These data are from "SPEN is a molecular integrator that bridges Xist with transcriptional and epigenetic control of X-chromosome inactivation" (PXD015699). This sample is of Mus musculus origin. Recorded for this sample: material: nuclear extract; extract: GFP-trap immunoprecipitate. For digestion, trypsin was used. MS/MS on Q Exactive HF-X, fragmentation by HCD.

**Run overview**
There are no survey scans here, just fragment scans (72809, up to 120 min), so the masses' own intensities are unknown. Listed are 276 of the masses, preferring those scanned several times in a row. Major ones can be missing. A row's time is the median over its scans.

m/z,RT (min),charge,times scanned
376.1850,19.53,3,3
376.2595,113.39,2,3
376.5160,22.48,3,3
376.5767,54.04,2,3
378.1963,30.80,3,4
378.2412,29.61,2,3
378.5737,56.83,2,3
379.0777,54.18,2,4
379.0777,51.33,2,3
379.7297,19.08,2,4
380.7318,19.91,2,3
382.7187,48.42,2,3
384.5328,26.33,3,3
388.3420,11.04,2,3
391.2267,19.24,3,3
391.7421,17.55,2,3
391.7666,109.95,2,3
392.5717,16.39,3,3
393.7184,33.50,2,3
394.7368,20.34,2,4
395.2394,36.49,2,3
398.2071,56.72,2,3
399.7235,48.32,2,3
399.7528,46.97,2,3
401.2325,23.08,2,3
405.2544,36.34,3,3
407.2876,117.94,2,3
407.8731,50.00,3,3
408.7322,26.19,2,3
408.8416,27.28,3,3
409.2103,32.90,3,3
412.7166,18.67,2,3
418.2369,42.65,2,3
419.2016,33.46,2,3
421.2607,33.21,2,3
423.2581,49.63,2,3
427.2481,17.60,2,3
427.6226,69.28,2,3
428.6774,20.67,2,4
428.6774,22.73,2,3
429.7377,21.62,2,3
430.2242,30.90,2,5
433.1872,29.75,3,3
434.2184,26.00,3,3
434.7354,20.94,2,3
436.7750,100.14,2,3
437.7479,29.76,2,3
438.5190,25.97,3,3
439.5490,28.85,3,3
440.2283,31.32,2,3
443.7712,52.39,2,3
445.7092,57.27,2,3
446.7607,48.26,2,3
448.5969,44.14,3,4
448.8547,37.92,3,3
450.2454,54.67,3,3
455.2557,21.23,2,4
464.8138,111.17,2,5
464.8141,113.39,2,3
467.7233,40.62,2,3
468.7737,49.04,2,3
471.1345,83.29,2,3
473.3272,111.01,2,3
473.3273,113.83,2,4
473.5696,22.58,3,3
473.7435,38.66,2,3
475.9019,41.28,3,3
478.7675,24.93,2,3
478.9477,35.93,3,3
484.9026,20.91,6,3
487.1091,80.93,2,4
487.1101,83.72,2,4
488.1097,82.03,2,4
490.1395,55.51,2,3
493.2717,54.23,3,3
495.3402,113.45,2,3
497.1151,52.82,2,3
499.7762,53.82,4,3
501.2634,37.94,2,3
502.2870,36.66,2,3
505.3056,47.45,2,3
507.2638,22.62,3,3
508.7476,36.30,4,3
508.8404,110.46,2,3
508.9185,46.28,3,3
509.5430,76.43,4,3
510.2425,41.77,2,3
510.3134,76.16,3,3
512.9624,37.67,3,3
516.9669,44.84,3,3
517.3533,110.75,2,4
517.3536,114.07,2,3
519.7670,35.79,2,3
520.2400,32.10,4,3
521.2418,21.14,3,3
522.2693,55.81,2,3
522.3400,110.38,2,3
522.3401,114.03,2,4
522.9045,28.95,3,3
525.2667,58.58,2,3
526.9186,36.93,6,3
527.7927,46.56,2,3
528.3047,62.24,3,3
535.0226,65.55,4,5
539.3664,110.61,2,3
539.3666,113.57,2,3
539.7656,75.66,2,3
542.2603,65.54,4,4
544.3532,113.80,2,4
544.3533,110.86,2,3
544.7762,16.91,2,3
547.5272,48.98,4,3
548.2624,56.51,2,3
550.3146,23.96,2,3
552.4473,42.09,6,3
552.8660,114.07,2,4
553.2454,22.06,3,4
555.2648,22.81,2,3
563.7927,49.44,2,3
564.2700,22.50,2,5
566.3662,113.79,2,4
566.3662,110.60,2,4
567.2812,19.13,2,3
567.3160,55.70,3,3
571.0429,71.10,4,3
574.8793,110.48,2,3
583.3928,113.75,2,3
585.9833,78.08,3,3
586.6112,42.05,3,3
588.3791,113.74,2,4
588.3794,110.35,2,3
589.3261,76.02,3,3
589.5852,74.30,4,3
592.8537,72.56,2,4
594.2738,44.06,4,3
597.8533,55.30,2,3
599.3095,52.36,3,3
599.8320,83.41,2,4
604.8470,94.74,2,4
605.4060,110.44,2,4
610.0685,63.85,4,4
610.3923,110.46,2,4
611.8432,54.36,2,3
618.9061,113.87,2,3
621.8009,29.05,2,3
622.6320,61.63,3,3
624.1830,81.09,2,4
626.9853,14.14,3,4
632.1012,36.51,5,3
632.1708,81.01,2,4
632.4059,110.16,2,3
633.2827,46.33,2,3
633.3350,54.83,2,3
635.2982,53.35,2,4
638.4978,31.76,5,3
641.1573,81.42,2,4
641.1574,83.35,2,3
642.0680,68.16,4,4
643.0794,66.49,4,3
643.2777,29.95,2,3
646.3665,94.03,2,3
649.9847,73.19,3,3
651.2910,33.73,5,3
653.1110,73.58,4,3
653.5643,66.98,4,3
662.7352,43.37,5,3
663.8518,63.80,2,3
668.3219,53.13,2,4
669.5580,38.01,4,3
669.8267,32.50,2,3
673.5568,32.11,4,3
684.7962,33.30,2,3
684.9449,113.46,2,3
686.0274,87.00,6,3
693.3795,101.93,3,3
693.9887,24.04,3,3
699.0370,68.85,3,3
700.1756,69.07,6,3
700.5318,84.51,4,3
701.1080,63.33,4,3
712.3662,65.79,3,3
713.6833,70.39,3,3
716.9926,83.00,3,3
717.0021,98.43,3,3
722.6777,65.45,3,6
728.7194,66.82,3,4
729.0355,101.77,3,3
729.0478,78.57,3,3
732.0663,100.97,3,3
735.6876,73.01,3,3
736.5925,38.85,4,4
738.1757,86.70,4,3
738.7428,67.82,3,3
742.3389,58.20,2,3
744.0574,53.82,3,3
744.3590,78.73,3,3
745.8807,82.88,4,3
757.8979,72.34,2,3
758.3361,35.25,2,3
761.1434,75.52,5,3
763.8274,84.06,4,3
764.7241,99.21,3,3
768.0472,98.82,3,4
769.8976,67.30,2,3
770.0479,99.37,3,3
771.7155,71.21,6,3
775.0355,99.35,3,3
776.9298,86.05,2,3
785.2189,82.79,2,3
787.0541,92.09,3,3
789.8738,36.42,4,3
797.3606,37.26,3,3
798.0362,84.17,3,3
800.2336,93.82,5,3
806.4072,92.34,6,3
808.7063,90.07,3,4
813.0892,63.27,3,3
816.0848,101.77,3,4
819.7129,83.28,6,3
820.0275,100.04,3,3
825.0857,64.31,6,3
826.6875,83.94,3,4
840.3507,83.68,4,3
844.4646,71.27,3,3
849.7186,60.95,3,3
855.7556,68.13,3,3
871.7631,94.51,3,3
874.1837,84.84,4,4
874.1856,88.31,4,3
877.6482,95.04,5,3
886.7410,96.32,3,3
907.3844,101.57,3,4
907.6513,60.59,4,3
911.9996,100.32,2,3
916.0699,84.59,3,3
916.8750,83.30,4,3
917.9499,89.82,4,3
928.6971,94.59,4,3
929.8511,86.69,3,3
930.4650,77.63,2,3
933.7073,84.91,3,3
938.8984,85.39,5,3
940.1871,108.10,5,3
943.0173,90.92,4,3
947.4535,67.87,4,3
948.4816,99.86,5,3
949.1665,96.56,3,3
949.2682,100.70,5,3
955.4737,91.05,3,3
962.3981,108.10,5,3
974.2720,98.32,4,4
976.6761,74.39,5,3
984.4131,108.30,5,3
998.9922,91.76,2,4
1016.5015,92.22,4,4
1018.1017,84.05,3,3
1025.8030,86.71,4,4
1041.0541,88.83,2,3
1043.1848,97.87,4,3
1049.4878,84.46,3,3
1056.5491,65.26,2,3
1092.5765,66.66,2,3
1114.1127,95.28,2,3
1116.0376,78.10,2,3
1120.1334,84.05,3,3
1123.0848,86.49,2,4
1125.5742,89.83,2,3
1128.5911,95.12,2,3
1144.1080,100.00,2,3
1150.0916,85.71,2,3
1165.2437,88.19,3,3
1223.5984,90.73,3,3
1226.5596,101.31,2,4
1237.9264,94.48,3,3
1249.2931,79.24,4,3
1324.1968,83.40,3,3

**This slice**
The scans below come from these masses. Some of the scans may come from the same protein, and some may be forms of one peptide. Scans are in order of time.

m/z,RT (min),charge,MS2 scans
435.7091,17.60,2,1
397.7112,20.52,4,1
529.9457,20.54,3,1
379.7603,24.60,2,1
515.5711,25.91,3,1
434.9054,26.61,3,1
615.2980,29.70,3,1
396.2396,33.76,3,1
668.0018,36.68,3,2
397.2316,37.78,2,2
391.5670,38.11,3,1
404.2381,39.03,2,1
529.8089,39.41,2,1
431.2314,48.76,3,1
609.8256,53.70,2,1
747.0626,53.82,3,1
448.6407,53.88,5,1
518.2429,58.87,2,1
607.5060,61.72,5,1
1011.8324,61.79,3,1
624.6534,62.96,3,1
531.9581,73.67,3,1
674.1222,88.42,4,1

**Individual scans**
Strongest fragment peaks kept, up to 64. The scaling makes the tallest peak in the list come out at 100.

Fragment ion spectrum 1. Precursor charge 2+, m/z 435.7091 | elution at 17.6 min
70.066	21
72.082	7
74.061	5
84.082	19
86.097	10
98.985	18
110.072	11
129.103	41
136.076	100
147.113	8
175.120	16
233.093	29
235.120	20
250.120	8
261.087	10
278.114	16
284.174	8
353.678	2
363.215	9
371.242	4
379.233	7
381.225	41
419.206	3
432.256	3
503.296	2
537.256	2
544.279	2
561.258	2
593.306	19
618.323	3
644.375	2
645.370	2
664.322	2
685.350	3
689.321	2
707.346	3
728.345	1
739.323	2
Marked peaks:
147.113,y1 +K
284.174,y2 +H
381.225,y3 +P
593.306,y5 +PD
707.346,y6 +N
278.114,b2 +YN
129.103,y1-H2O
363.215,y3-H2O
261.087,b2-NH3
250.120,a2
235.120,PH internal
70.066,imm. P
84.082,imm. K-NH3
110.072,imm. H
136.076,imm. Y
Suggested sequence: YNPDPHK (99%)
From: Zinc finger protein 217 (Zfp217, Q3U0X6)

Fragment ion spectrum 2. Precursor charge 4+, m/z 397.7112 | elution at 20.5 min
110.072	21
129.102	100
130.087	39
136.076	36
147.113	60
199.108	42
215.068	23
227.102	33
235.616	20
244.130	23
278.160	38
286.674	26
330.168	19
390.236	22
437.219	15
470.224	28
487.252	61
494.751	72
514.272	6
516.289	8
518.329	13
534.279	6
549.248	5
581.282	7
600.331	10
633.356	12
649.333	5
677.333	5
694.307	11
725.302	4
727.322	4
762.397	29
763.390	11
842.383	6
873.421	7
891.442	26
Marked peaks:
147.113,y1 +K
390.236,y4 +GSV
518.329,y5 +K
633.356,y6 +D
762.397,y7 +E
891.442,y8 +E
494.751,y9²⁺ +P
330.168,y9³⁺
129.102,b2²⁺ +KK
487.252,b4 +DD
244.130,b4²⁺
600.331,b5 +I
130.087,y1-NH3
873.421,y8-H2O
437.219,y8-H2O²⁺
470.224,b4-NH3
235.616,b4-NH3²⁺
199.108,PE-CO internal
227.102,PE internal
Suggested sequence: KKDDIPEEDKGSVK (99%)
From: Protein FRG1 (Frg1, P97376)

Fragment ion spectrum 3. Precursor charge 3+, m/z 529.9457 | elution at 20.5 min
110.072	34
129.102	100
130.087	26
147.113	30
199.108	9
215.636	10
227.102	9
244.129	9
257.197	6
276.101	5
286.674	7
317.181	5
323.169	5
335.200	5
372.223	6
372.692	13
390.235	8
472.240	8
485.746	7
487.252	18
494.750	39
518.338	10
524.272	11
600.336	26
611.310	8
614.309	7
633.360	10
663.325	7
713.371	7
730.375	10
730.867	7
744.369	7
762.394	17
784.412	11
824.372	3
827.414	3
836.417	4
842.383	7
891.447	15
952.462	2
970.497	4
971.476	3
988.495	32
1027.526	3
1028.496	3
The same neutral mass as scan 2, at another charge and at about the same time. The peaks in common include that scan's b4²⁺, b5, y1, y4, y6, y7, y8 and y9²⁺.
Marked peaks:
147.113,y1 +K
390.235,y4 +GSV
633.360,y6 +DK
317.181,y6²⁺
762.394,y7 +E
891.447,y8 +E
988.495,y9 +P
494.750,y9²⁺
730.375,y13²⁺
257.197,b2 +KK
129.102,b2²⁺
372.223,b3 +D
487.252,b4 +D
244.129,b4²⁺
600.336,b5 +I
130.087,y1-NH3
971.476,y9-NH3
485.746,y9-H2O²⁺
524.272,precursor-NH3³⁺
199.108,PE-CO internal
227.102,PE internal
472.240,KDDI internal
Suggested sequence: KKDDIPEEDKGSVK (99%)
From: Protein FRG1 (Frg1, P97376)

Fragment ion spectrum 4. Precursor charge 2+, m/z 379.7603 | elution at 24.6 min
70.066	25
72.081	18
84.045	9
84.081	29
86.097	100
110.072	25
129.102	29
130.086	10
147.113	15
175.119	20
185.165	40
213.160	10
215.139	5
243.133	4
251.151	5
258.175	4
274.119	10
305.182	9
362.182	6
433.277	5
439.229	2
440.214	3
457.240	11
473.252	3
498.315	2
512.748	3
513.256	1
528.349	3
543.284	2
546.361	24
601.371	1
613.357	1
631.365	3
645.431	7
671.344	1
Marked peaks:
147.113,y1 +K
305.182,y3 +GT
433.277,y4 +K
546.361,y5 +L
645.431,y6 +V
213.160,b2 +LV
129.102,y1-H2O
130.086,y1-NH3
528.349,y5-H2O
185.165,a2
72.081,imm. V
84.081,imm. K-NH3
86.097,imm. L/I
Suggested sequence: LVLKGTK (99%)
From: Protein FRG1 (Frg1, P97376)

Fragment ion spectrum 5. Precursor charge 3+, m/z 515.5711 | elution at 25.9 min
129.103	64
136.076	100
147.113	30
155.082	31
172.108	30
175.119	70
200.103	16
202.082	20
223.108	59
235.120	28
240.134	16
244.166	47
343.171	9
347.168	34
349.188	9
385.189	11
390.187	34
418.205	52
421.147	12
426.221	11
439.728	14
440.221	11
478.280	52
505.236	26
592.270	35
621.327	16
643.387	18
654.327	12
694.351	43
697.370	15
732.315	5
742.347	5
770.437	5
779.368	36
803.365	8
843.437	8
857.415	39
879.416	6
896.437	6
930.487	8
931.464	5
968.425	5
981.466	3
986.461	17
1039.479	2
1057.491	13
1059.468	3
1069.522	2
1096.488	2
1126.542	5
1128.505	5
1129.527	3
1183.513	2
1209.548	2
Marked peaks:
147.113,y1 +K
244.166,y2 +P
478.280,y4 +PH
694.351,y6 +SE
857.415,y7 +Y
986.461,y8 +E
1057.491,y9 +A
202.082,b2 +NS
129.103,y1-H2O
1039.479,y9-H2O
136.076,imm. Y
Suggested sequence: NSGSAAAEYSEPHPK (99%)
From: Zinc finger protein 217 (Zfp217, Q3U0X6)

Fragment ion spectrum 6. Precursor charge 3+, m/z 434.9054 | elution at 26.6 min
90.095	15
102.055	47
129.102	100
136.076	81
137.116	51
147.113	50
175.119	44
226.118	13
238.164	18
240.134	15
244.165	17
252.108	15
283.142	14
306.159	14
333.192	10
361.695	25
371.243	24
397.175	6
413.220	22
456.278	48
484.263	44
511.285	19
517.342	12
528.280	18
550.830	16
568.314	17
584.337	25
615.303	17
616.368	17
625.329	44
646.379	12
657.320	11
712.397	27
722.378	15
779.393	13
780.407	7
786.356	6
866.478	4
Marked peaks:
147.113,y1 +K
517.342,y4 +IRT
646.379,y5 +E
528.280,b4
657.320,b5 +E
786.356,b6 +E
129.102,y1-H2O
102.055,a1
Suggested sequence: ERELEEIRTK (90%)
From: U4/U6.U5 tri-snRNP-associated protein 1 (Sart1, Q9Z315)

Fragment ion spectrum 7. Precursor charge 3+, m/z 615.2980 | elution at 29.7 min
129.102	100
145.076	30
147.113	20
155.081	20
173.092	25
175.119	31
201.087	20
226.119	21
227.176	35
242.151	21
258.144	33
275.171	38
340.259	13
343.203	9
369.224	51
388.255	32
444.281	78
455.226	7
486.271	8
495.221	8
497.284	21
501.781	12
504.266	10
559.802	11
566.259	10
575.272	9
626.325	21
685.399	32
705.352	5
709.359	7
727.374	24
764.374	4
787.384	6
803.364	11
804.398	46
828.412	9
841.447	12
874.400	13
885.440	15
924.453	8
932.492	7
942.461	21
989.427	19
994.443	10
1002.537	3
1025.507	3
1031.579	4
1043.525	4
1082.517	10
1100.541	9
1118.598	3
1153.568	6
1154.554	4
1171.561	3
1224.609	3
Marked peaks:
175.119,y1 +R
369.224,y3 +PP
497.284,y4 +Q
626.325,y5 +E
727.374,y6 +T
828.412,y7 +T
885.440,y8 +G
942.461,y9 +G
1043.525,y10 +T
1100.541,y11 +G
1171.561,y12 +A
201.087,b2 +EA
709.359,y6-H2O
924.453,y9-H2O
1025.507,y10-H2O
1082.517,y11-H2O
1153.568,y12-H2O
1154.554,y12-NH3
1224.609,y13-H2O
173.092,a2
Suggested sequence: EAAGTTAAAGTGGTTEQPPR (99%)
From: U4/U6.U5 tri-snRNP-associated protein 1 (Sart1, Q9Z315)

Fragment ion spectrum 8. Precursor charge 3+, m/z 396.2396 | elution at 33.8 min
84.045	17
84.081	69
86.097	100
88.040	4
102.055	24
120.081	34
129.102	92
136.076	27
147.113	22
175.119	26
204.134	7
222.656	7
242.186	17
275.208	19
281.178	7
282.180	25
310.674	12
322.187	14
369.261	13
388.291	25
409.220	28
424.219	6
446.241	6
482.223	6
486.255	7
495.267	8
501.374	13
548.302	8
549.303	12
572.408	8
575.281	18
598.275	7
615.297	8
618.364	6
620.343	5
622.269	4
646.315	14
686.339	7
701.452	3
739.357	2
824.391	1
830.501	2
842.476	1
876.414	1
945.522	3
Marked peaks:
147.113,y1 +K
275.208,y2 +K
388.291,y3 +L
501.374,y4 +L
572.408,y5 +A
701.452,y6 +E
830.501,y7 +E
945.522,y8 +D
242.186,b2 +KL
486.255,b4 +DE
615.297,b5 +E
686.339,b6 +A
129.102,y1-H2O
598.275,b5-NH3
84.045,imm. E-H2O
84.081,imm. K-NH3
86.097,imm. L/I
88.040,imm. D
102.055,imm. E
Suggested sequence: KLDEEALLKK (99%)
From: U4/U6.U5 tri-snRNP-associated protein 1 (Sart1, Q9Z315)

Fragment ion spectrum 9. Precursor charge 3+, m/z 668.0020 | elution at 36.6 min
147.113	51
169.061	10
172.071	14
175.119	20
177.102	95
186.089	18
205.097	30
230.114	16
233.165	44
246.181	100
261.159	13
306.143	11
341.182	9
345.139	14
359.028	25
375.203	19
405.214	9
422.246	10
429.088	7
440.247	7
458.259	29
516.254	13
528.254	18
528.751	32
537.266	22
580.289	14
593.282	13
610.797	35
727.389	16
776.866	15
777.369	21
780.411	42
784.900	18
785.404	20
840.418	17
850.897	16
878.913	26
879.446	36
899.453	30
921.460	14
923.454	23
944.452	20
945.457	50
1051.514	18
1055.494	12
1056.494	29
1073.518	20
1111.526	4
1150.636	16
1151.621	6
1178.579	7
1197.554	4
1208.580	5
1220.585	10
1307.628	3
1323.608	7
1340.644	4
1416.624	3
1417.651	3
Marked peaks:
147.113,y1 +K
246.181,y2 +V
458.259,y4 +PD
921.460,y8
727.389,y12²⁺
784.900,y13²⁺ +D
899.453,y15²⁺ +TQ
205.097,b2 +GF
306.143,b3 +T
1416.624,b12
878.913,b15²⁺ +KPD
440.247,y4-H2O
840.418,y14-NH3²⁺
177.102,a2
341.182,KPD internal
345.139,TQD internal
405.214,FKE internal
785.404,y13²⁺ isotope
Suggested sequence: GFTQDFKEKDGYKPDVK (99%)
From: U4/U6.U5 tri-snRNP-associated protein 1 (Sart1, Q9Z315)

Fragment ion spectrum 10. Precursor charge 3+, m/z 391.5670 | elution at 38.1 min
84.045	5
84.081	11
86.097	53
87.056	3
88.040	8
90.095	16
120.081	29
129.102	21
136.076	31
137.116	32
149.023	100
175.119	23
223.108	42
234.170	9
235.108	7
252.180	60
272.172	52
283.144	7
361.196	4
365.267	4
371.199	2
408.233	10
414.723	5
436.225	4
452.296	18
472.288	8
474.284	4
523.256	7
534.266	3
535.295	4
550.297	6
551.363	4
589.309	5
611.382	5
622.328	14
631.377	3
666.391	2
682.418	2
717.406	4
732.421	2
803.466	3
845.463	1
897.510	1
Marked peaks:
252.180,y2 +PK(+8.01)
365.267,y3 +L
452.296,y4 +S
551.363,y5 +V
666.391,y6 +D
408.233,b4
622.328,b6 +VD
137.116,y1-H2O
234.170,y2-H2O
86.097,imm. L/I
88.040,imm. D
Suggested sequence: VK(+8.01)GDVDVSLPK(+8.01) (99%)
From: AHNAK nucleoprotein (Ahnak, E9Q616)

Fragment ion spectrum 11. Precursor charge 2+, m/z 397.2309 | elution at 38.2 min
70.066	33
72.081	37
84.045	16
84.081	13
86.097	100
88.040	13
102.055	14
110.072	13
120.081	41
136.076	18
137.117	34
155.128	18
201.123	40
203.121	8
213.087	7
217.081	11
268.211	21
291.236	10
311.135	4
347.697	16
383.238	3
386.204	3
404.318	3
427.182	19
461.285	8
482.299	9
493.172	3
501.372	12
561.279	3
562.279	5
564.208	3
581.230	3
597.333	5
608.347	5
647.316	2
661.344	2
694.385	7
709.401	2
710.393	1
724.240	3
Marked peaks:
155.128,y1 +K(+8.01)
268.211,y2 +I
383.238,y3 +D
597.333,y5 +DV
694.385,y6 +P
347.697,y6²⁺
137.117,y1-H2O
213.087,PD internal
427.182,PDVD internal
70.066,imm. P
72.081,imm. V
86.097,imm. L/I
88.040,imm. D
Suggested sequence: VPDVDIK(+8.01) (99%)
From: AHNAK nucleoprotein (Ahnak, E9Q616)

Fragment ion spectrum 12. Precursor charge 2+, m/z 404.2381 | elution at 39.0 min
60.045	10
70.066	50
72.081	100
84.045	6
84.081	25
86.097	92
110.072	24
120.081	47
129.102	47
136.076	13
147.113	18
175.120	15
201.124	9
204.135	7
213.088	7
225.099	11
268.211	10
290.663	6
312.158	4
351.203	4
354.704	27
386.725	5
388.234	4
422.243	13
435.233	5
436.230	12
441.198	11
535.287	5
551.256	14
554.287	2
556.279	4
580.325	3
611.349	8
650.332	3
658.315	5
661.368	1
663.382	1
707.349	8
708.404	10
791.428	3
Marked peaks:
268.211,y2 +LK(+8.01)
611.349,y5 +DVE
708.404,y6 +P
354.704,y6²⁺
312.158,b3 +VPD
213.088,PD internal
441.198,PDVE internal
554.287,PDVEL internal
70.066,imm. P
72.081,imm. V
84.045,imm. E-H2O
86.097,imm. L/I
Suggested sequence: VPDVELK(+8.01) (25%); or none of these (75%)
From: AHNAK nucleoprotein (Ahnak, E9Q616), if the peptide is right

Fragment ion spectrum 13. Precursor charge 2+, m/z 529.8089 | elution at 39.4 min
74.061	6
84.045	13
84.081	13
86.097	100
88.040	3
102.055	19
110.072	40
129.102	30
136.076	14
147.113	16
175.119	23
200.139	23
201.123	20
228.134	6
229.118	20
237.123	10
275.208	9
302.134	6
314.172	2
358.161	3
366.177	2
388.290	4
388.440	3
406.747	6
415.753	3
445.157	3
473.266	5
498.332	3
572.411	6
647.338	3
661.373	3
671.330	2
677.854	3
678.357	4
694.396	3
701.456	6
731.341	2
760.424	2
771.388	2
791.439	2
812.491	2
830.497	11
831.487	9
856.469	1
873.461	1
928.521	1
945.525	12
Against scan 8, this peptide measures about 128.09 Da lighter. Shared peaks include that scan's y1, y2, y3, y5, y6, y7 and y8. Shifted by that mass: that scan's b4 to 358.161 (b3 here).
Marked peaks:
147.113,y1 +K
275.208,y2 +K
388.290,y3 +L
572.411,y5 +AL
701.456,y6 +E
830.497,y7 +E
415.753,y7²⁺
945.525,y8 +D
473.266,y8²⁺
229.118,b2 +LD
358.161,b3 +E
671.330,b6 +EAL
129.102,y1-H2O
812.491,y7-H2O
406.747,y7-H2O²⁺
201.123,a2
314.172,EAL internal
445.157,DEEA internal
84.045,imm. E-H2O
84.081,imm. K-NH3
86.097,imm. L/I
88.040,imm. D
102.055,imm. E
Suggested sequence: LDEEALLKK (99%)
From: U4/U6.U5 tri-snRNP-associated protein 1 (Sart1, Q9Z315)

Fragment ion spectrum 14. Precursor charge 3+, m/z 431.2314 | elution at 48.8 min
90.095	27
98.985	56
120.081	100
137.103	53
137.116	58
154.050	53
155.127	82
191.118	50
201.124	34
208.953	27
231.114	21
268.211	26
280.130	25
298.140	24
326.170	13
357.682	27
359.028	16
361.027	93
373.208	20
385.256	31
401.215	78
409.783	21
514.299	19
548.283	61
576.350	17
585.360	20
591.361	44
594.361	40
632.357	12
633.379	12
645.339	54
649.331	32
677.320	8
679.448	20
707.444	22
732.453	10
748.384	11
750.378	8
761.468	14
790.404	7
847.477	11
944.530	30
Marked peaks:
155.127,y1 +K(+8.01)
268.211,y2 +I
633.379,y5 +DLH
732.453,y6 +V
847.477,y7 +D
944.530,y8 +P
201.124,b2 +IS
137.116,y1-H2O
Suggested sequence: ISM(+15.99)PDVDLHIK(+8.01) (45%); or ISM(+15.99)PDVDLHLK(+8.01) (45%)
The sequence fits with Ile and with Leu.
From: AHNAK nucleoprotein (Ahnak, E9Q616)

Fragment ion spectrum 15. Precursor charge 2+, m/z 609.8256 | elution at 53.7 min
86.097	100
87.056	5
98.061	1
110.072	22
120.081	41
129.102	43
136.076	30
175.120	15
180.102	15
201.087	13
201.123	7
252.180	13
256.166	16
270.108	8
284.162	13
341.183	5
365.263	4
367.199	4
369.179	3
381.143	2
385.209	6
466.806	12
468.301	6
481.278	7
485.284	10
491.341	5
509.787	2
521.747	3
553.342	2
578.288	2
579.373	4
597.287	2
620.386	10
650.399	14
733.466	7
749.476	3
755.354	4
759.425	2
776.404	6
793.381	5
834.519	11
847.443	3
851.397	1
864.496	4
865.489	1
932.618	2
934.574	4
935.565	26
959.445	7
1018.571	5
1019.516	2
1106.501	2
Marked peaks:
252.180,y2 +PK(+8.01)
365.263,y3 +L
650.399,y6 +AVD
749.476,y7 +V
864.496,y8 +D
481.278,y9²⁺ +P
1018.571,y10 +G
509.787,y10²⁺
201.087,b2 +AE
270.108,GPD internal
369.179,GPDV internal
385.209,DVAV internal
597.287,PDVAVD internal
86.097,imm. L/I
Suggested sequence: AEGPDVAVDLPK(+8.01) (90%)
From: AHNAK nucleoprotein (Ahnak, E9Q616)

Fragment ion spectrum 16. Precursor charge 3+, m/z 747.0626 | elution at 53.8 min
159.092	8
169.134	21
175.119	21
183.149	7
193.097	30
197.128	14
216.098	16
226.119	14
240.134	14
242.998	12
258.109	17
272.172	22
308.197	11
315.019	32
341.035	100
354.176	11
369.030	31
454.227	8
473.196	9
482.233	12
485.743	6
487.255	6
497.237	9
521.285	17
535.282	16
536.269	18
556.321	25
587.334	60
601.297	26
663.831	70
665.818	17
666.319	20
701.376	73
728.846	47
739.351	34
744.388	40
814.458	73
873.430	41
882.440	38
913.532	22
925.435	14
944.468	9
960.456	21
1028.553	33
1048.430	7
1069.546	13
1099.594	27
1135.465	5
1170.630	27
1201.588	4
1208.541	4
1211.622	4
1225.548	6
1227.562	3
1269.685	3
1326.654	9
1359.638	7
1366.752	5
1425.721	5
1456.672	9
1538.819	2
Marked peaks:
175.119,y1 +R
587.334,y5
701.376,y6 +N
814.458,y7 +I
913.532,y8 +V
1028.553,y9 +D
1099.594,y10 +A
1170.630,y11 +A
1269.685,y12 +V
1366.752,y13 +P
487.255,b5
744.388,b7 +KE
873.430,b8 +E
485.743,b9²⁺ +P
1069.546,b10 +V
535.282,b10²⁺
1211.622,b12 +AA
1326.654,b13 +D
663.831,b13²⁺
1425.721,b14 +V
1538.819,b15 +I
240.134,b2-H2O
169.134,PV-CO internal
197.128,PV internal
258.109,EAG internal
454.227,PVAAD internal
Suggested sequence: KEAGTKEEPVAADVINPMALR (99%)
From: U4/U6.U5 tri-snRNP-associated protein 1 (Sart1, Q9Z315)
Likely interfering peptide: SQQESPSPQQQPPLPPSSQSEGMGQVPR/4 at m/z 747.86, with b2 216.098, y2 272.172, b4 473.196, y5 556.321, y9 960.456, b11 1225.548, y13 1359.638

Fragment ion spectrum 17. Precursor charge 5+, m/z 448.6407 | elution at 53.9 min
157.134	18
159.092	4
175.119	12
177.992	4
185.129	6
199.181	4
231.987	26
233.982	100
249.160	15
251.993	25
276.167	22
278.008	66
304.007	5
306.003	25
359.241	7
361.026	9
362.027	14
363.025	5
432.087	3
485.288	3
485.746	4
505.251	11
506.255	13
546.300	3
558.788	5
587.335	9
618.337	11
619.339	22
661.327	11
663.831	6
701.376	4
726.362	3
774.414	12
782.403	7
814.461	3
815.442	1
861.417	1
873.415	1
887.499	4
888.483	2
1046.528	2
The same neutral mass as scan 16, in a different charge state and at about the same time. Shared peaks include that scan's b9²⁺, b13²⁺, y1, y5, y6 and y7.
Marked peaks:
175.119,y1 +R
359.241,y3 +AL
587.335,y5 +PM
701.376,y6 +N
814.461,y7 +I
485.746,b9²⁺
663.831,b13²⁺
Suggested sequence: KEAGTKEEPVAADVINPMALR (90%)
From: U4/U6.U5 tri-snRNP-associated protein 1 (Sart1, Q9Z315)

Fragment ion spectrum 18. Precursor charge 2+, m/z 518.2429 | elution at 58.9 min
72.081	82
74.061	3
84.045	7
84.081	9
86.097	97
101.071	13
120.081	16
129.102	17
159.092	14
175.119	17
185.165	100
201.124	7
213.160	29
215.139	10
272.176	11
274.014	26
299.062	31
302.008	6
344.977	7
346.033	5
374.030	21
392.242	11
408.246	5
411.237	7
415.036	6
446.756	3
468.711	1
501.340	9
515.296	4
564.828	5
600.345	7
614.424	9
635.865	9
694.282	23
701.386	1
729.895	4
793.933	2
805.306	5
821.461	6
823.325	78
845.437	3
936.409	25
Marked peaks:
175.119,y1 +R
694.282,y5
823.325,y6 +E
936.409,y7 +L
468.711,y7²⁺
213.160,b2 +VL
185.165,a2
72.081,imm. V
84.045,imm. E-H2O
86.097,imm. L/I
101.071,imm. Q
Suggested sequence: VLEDQM(+15.99)ER (65%); or none of these (35%)
From: B-cell scaffold protein with ankyrin repeats (Bank1, Q80VH0), if the peptide is right

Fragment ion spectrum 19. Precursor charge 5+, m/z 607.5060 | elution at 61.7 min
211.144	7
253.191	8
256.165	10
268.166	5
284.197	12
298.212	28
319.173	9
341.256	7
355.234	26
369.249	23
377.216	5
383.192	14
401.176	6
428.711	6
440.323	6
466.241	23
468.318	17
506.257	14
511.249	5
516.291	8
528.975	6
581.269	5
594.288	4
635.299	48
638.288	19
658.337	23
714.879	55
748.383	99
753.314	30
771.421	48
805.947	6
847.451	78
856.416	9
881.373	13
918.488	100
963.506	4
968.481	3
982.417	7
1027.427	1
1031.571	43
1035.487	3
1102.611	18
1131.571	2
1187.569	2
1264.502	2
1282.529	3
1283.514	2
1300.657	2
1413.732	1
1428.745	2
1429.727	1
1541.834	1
Marked peaks:
319.173,y3 +GSR
466.241,y4 +F
581.269,y5 +D
638.288,y6 +G
753.314,y7 +D
881.373,y8 +Q
982.417,y9 +T
1282.529,y12 +GDQ
658.337,b11²⁺
1428.745,b12 +L
714.879,b12²⁺
1541.834,b13 +L
771.421,b13²⁺
268.166,PLG internal
383.192,PLGD internal
511.249,PLGDQ internal
Suggested sequence: KEKEVIMRADDLLPLGDQTQDGDFGSR (90%)
From: U4/U6.U5 tri-snRNP-associated protein 1 (Sart1, Q9Z315)
Likely interfering peptide: IAIAVLEETTR/2 at m/z 608.35, with b3 298.212, b4 369.249, y3 377.216, b5 468.318, y4 506.257, y5 635.299, y6 748.383, y7 847.451, y8 918.488, y9 1031.571, y10 1102.611

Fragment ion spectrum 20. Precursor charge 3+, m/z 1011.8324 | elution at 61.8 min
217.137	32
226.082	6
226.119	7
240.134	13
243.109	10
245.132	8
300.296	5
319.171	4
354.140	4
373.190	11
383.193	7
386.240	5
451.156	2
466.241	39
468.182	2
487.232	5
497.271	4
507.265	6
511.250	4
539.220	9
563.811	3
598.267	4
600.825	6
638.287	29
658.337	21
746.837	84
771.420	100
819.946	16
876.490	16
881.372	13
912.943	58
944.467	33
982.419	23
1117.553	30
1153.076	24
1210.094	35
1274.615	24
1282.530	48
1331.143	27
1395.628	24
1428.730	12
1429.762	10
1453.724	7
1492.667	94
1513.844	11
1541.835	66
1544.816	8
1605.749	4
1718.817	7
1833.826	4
The same neutral mass as scan 19, in a different charge state and at about the same time. Shared peaks include that scan's b13, b13²⁺, y3, y4, y6, y8, y9 and y12.
Marked peaks:
319.171,y3 +GSR
466.241,y4 +F
638.287,y6 +GD
881.372,y8 +QD
982.419,y9 +T
1282.530,y12 +GDQ
1492.667,y14 +PL
746.837,y14²⁺
1605.749,y15 +L
1718.817,y16 +L
386.240,b3 +KEK
600.825,b10²⁺
658.337,b11²⁺ +D
1541.835,b13 +LL
771.420,b13²⁺
819.946,b14²⁺ +P
876.490,b15²⁺ +L
240.134,b2-H2O
497.271,b4-H2O
1513.844,a13
217.137,IM-CO internal
245.132,IM internal
383.193,PLGD internal
511.250,PLGDQ internal
Suggested sequence: KEKEVIMRADDLLPLGDQTQDGDFGSR (90%)
From: U4/U6.U5 tri-snRNP-associated protein 1 (Sart1, Q9Z315)

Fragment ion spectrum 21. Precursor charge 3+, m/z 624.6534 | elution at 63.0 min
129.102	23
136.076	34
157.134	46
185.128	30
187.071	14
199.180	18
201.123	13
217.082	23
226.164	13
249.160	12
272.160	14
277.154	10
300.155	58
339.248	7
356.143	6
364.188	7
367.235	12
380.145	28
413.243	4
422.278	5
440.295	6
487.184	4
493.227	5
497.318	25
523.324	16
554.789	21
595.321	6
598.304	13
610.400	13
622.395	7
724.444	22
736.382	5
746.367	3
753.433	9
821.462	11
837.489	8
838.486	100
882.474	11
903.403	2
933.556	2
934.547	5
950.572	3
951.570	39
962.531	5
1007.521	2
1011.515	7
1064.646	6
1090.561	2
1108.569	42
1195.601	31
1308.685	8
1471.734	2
Marked peaks:
422.278,y3 +FKK
523.324,y4 +T
622.395,y5 +V
753.433,y6 +M
882.474,y7 +E
1011.515,y8 +E
1108.569,y9 +P
554.789,y9²⁺
1195.601,y10 +S
598.304,y10²⁺
1308.685,y11 +L
736.382,y12²⁺ +Y
185.128,b2 +LA
272.160,b3 +S
129.102,y1-H2O
1090.561,y9-H2O
746.367,b7-H2O
157.134,a2
356.143,PEE internal
364.188,YLS internal
380.145,SEY internal
487.184,PEEM internal
493.227,SEYL internal
136.076,imm. Y
Suggested sequence: LASEYLSPEEMVTFKK (99%)
From: U4/U6.U5 tri-snRNP-associated protein 1 (Sart1, Q9Z315)

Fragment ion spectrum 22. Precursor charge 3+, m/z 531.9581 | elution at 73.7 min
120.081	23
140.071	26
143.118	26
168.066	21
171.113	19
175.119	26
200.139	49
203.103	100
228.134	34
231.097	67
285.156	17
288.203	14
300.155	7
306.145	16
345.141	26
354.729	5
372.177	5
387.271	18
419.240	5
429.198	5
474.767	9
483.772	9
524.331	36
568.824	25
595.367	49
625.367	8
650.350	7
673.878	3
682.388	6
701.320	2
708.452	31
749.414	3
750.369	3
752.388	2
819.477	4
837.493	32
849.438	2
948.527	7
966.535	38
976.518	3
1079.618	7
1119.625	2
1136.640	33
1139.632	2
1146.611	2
Marked peaks:
175.119,y1 +R
288.203,y2 +L
387.271,y3 +V
524.331,y4 +H
595.367,y5 +A
708.452,y6 +L
354.729,y6²⁺
837.493,y7 +E
966.535,y8 +E
483.772,y8²⁺
1079.618,y9 +L
1136.640,y10 +G
568.824,y10²⁺
625.367,y11²⁺ +L
682.388,y12²⁺ +N
231.097,b2 +TE
345.141,b3 +N
819.477,y7-H2O
948.527,y8-H2O
474.767,y8-H2O²⁺
1119.625,y10-NH3
673.878,y12-NH3²⁺
203.103,a2
143.118,LG-CO internal
171.113,LG internal
200.139,NL-CO internal
228.134,NL internal
285.156,NLG internal
300.155,GLE internal
372.177,LEE internal
429.198,GLEE internal
Suggested sequence: TENLGLEELAHVLR (99%)
From: Mitochondrial mRNA pseudouridine synthase Rpusd3 (Rpusd3, Q14AI6)

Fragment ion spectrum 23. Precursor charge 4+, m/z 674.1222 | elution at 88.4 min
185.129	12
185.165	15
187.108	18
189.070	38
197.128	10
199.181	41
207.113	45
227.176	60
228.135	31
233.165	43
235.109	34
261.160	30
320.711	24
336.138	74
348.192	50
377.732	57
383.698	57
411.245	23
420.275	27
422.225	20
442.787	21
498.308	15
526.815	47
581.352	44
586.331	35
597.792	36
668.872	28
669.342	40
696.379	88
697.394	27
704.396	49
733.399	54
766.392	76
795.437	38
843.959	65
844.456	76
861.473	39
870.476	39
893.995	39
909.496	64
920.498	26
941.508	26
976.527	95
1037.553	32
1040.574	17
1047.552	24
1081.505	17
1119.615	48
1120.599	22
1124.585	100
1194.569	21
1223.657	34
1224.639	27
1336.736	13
Marked peaks:
669.342,y5
766.392,y6 +P
383.698,y6²⁺
976.527,y8 +PL
1047.552,y9 +A
227.176,b2 +LL
861.473,y7-H2O
199.181,a2
Suggested sequence: LLLPGTGSRDPPSELLAPLPPYFSR (60%); or none of these (40%)
From: Mitochondrial mRNA pseudouridine synthase Rpusd3 (Rpusd3, Q14AI6), if the peptide is right
Likely interfering peptide: MGFLSFLVSQNVDGLHVR/3 at m/z 673.69, with b2 189.070, b3 336.138, y3 411.245, y5 581.352, y6 696.379, y8 909.496, y9 1037.553, y10 1124.585, y11 1223.657, y12 1336.736

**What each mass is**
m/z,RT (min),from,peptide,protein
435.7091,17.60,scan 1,YNPDPHK,Zfp217
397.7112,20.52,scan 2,KKDDIPEEDKGSVK,Frg1
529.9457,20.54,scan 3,KKDDIPEEDKGSVK,Frg1
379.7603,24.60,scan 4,LVLKGTK,Frg1
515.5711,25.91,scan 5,NSGSAAAEYSEPHPK,Zfp217
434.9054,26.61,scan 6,ERELEEIRTK,Sart1
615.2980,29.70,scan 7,EAAGTTAAAGTGGTTEQPPR,Sart1
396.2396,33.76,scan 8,KLDEEALLKK,Sart1
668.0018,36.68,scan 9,GFTQDFKEKDGYKPDVK,Sart1
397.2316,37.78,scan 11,VPDVDIK(+8.01),Ahnak
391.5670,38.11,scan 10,VK(+8.01)GDVDVSLPK(+8.01),Ahnak
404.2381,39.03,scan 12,VPDVELK(+8.01) (only a guess),"Ahnak, if the peptide is right"
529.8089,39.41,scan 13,LDEEALLKK,Sart1
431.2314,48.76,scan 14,ISM(+15.99)PDVDLHIK(+8.01) (I or L uncertain),Ahnak
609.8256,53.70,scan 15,AEGPDVAVDLPK(+8.01),Ahnak
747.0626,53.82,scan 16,KEAGTKEEPVAADVINPMALR,Sart1
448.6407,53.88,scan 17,KEAGTKEEPVAADVINPMALR,Sart1
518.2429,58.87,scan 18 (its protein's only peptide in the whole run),VLEDQM(+15.99)ER (uncertain),"Bank1, if the peptide is right (rests on one peptide)"
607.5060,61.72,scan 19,KEKEVIMRADDLLPLGDQTQDGDFGSR,Sart1
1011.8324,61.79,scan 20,KEKEVIMRADDLLPLGDQTQDGDFGSR,Sart1
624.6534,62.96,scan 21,LASEYLSPEEMVTFKK,Sart1
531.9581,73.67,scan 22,TENLGLEELAHVLR,Rpusd3
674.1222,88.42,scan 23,LLLPGTGSRDPPSELLAPLPPYFSR (uncertain),"Rpusd3, if the peptide is right"

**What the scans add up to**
- Scans 1 and 5: 2 peptides of Zinc finger protein 217 (Zfp217, Q3U0X6). These scans cover residues 729-735 and 897-911 of its 1041 residues.
- Scans 2, 3 and 4: 2 peptides of Protein FRG1 (Frg1, P97376). These scans cover residues 12-18 and 190-203 of its 258 residues.
- Scans 6, 7, 8, 9, 13, 16, 17, 19, 20 and 21: 8 peptides of U4/U6.U5 tri-snRNP-associated protein 1 (Sart1, Q9Z315). These scans cover residues 12-31, 142-162, 362-371, 386-401, 412-438, 699-715 and 755-764 of its 806 residues.
- Scans 10, 11, 14 and 15: 4 peptides of AHNAK nucleoprotein (Ahnak, E9Q616). These scans cover residues 698-708, 1225-1231, 1332-1342 and 3217-3228 of its 5656 residues. Scan 12 may belong here too.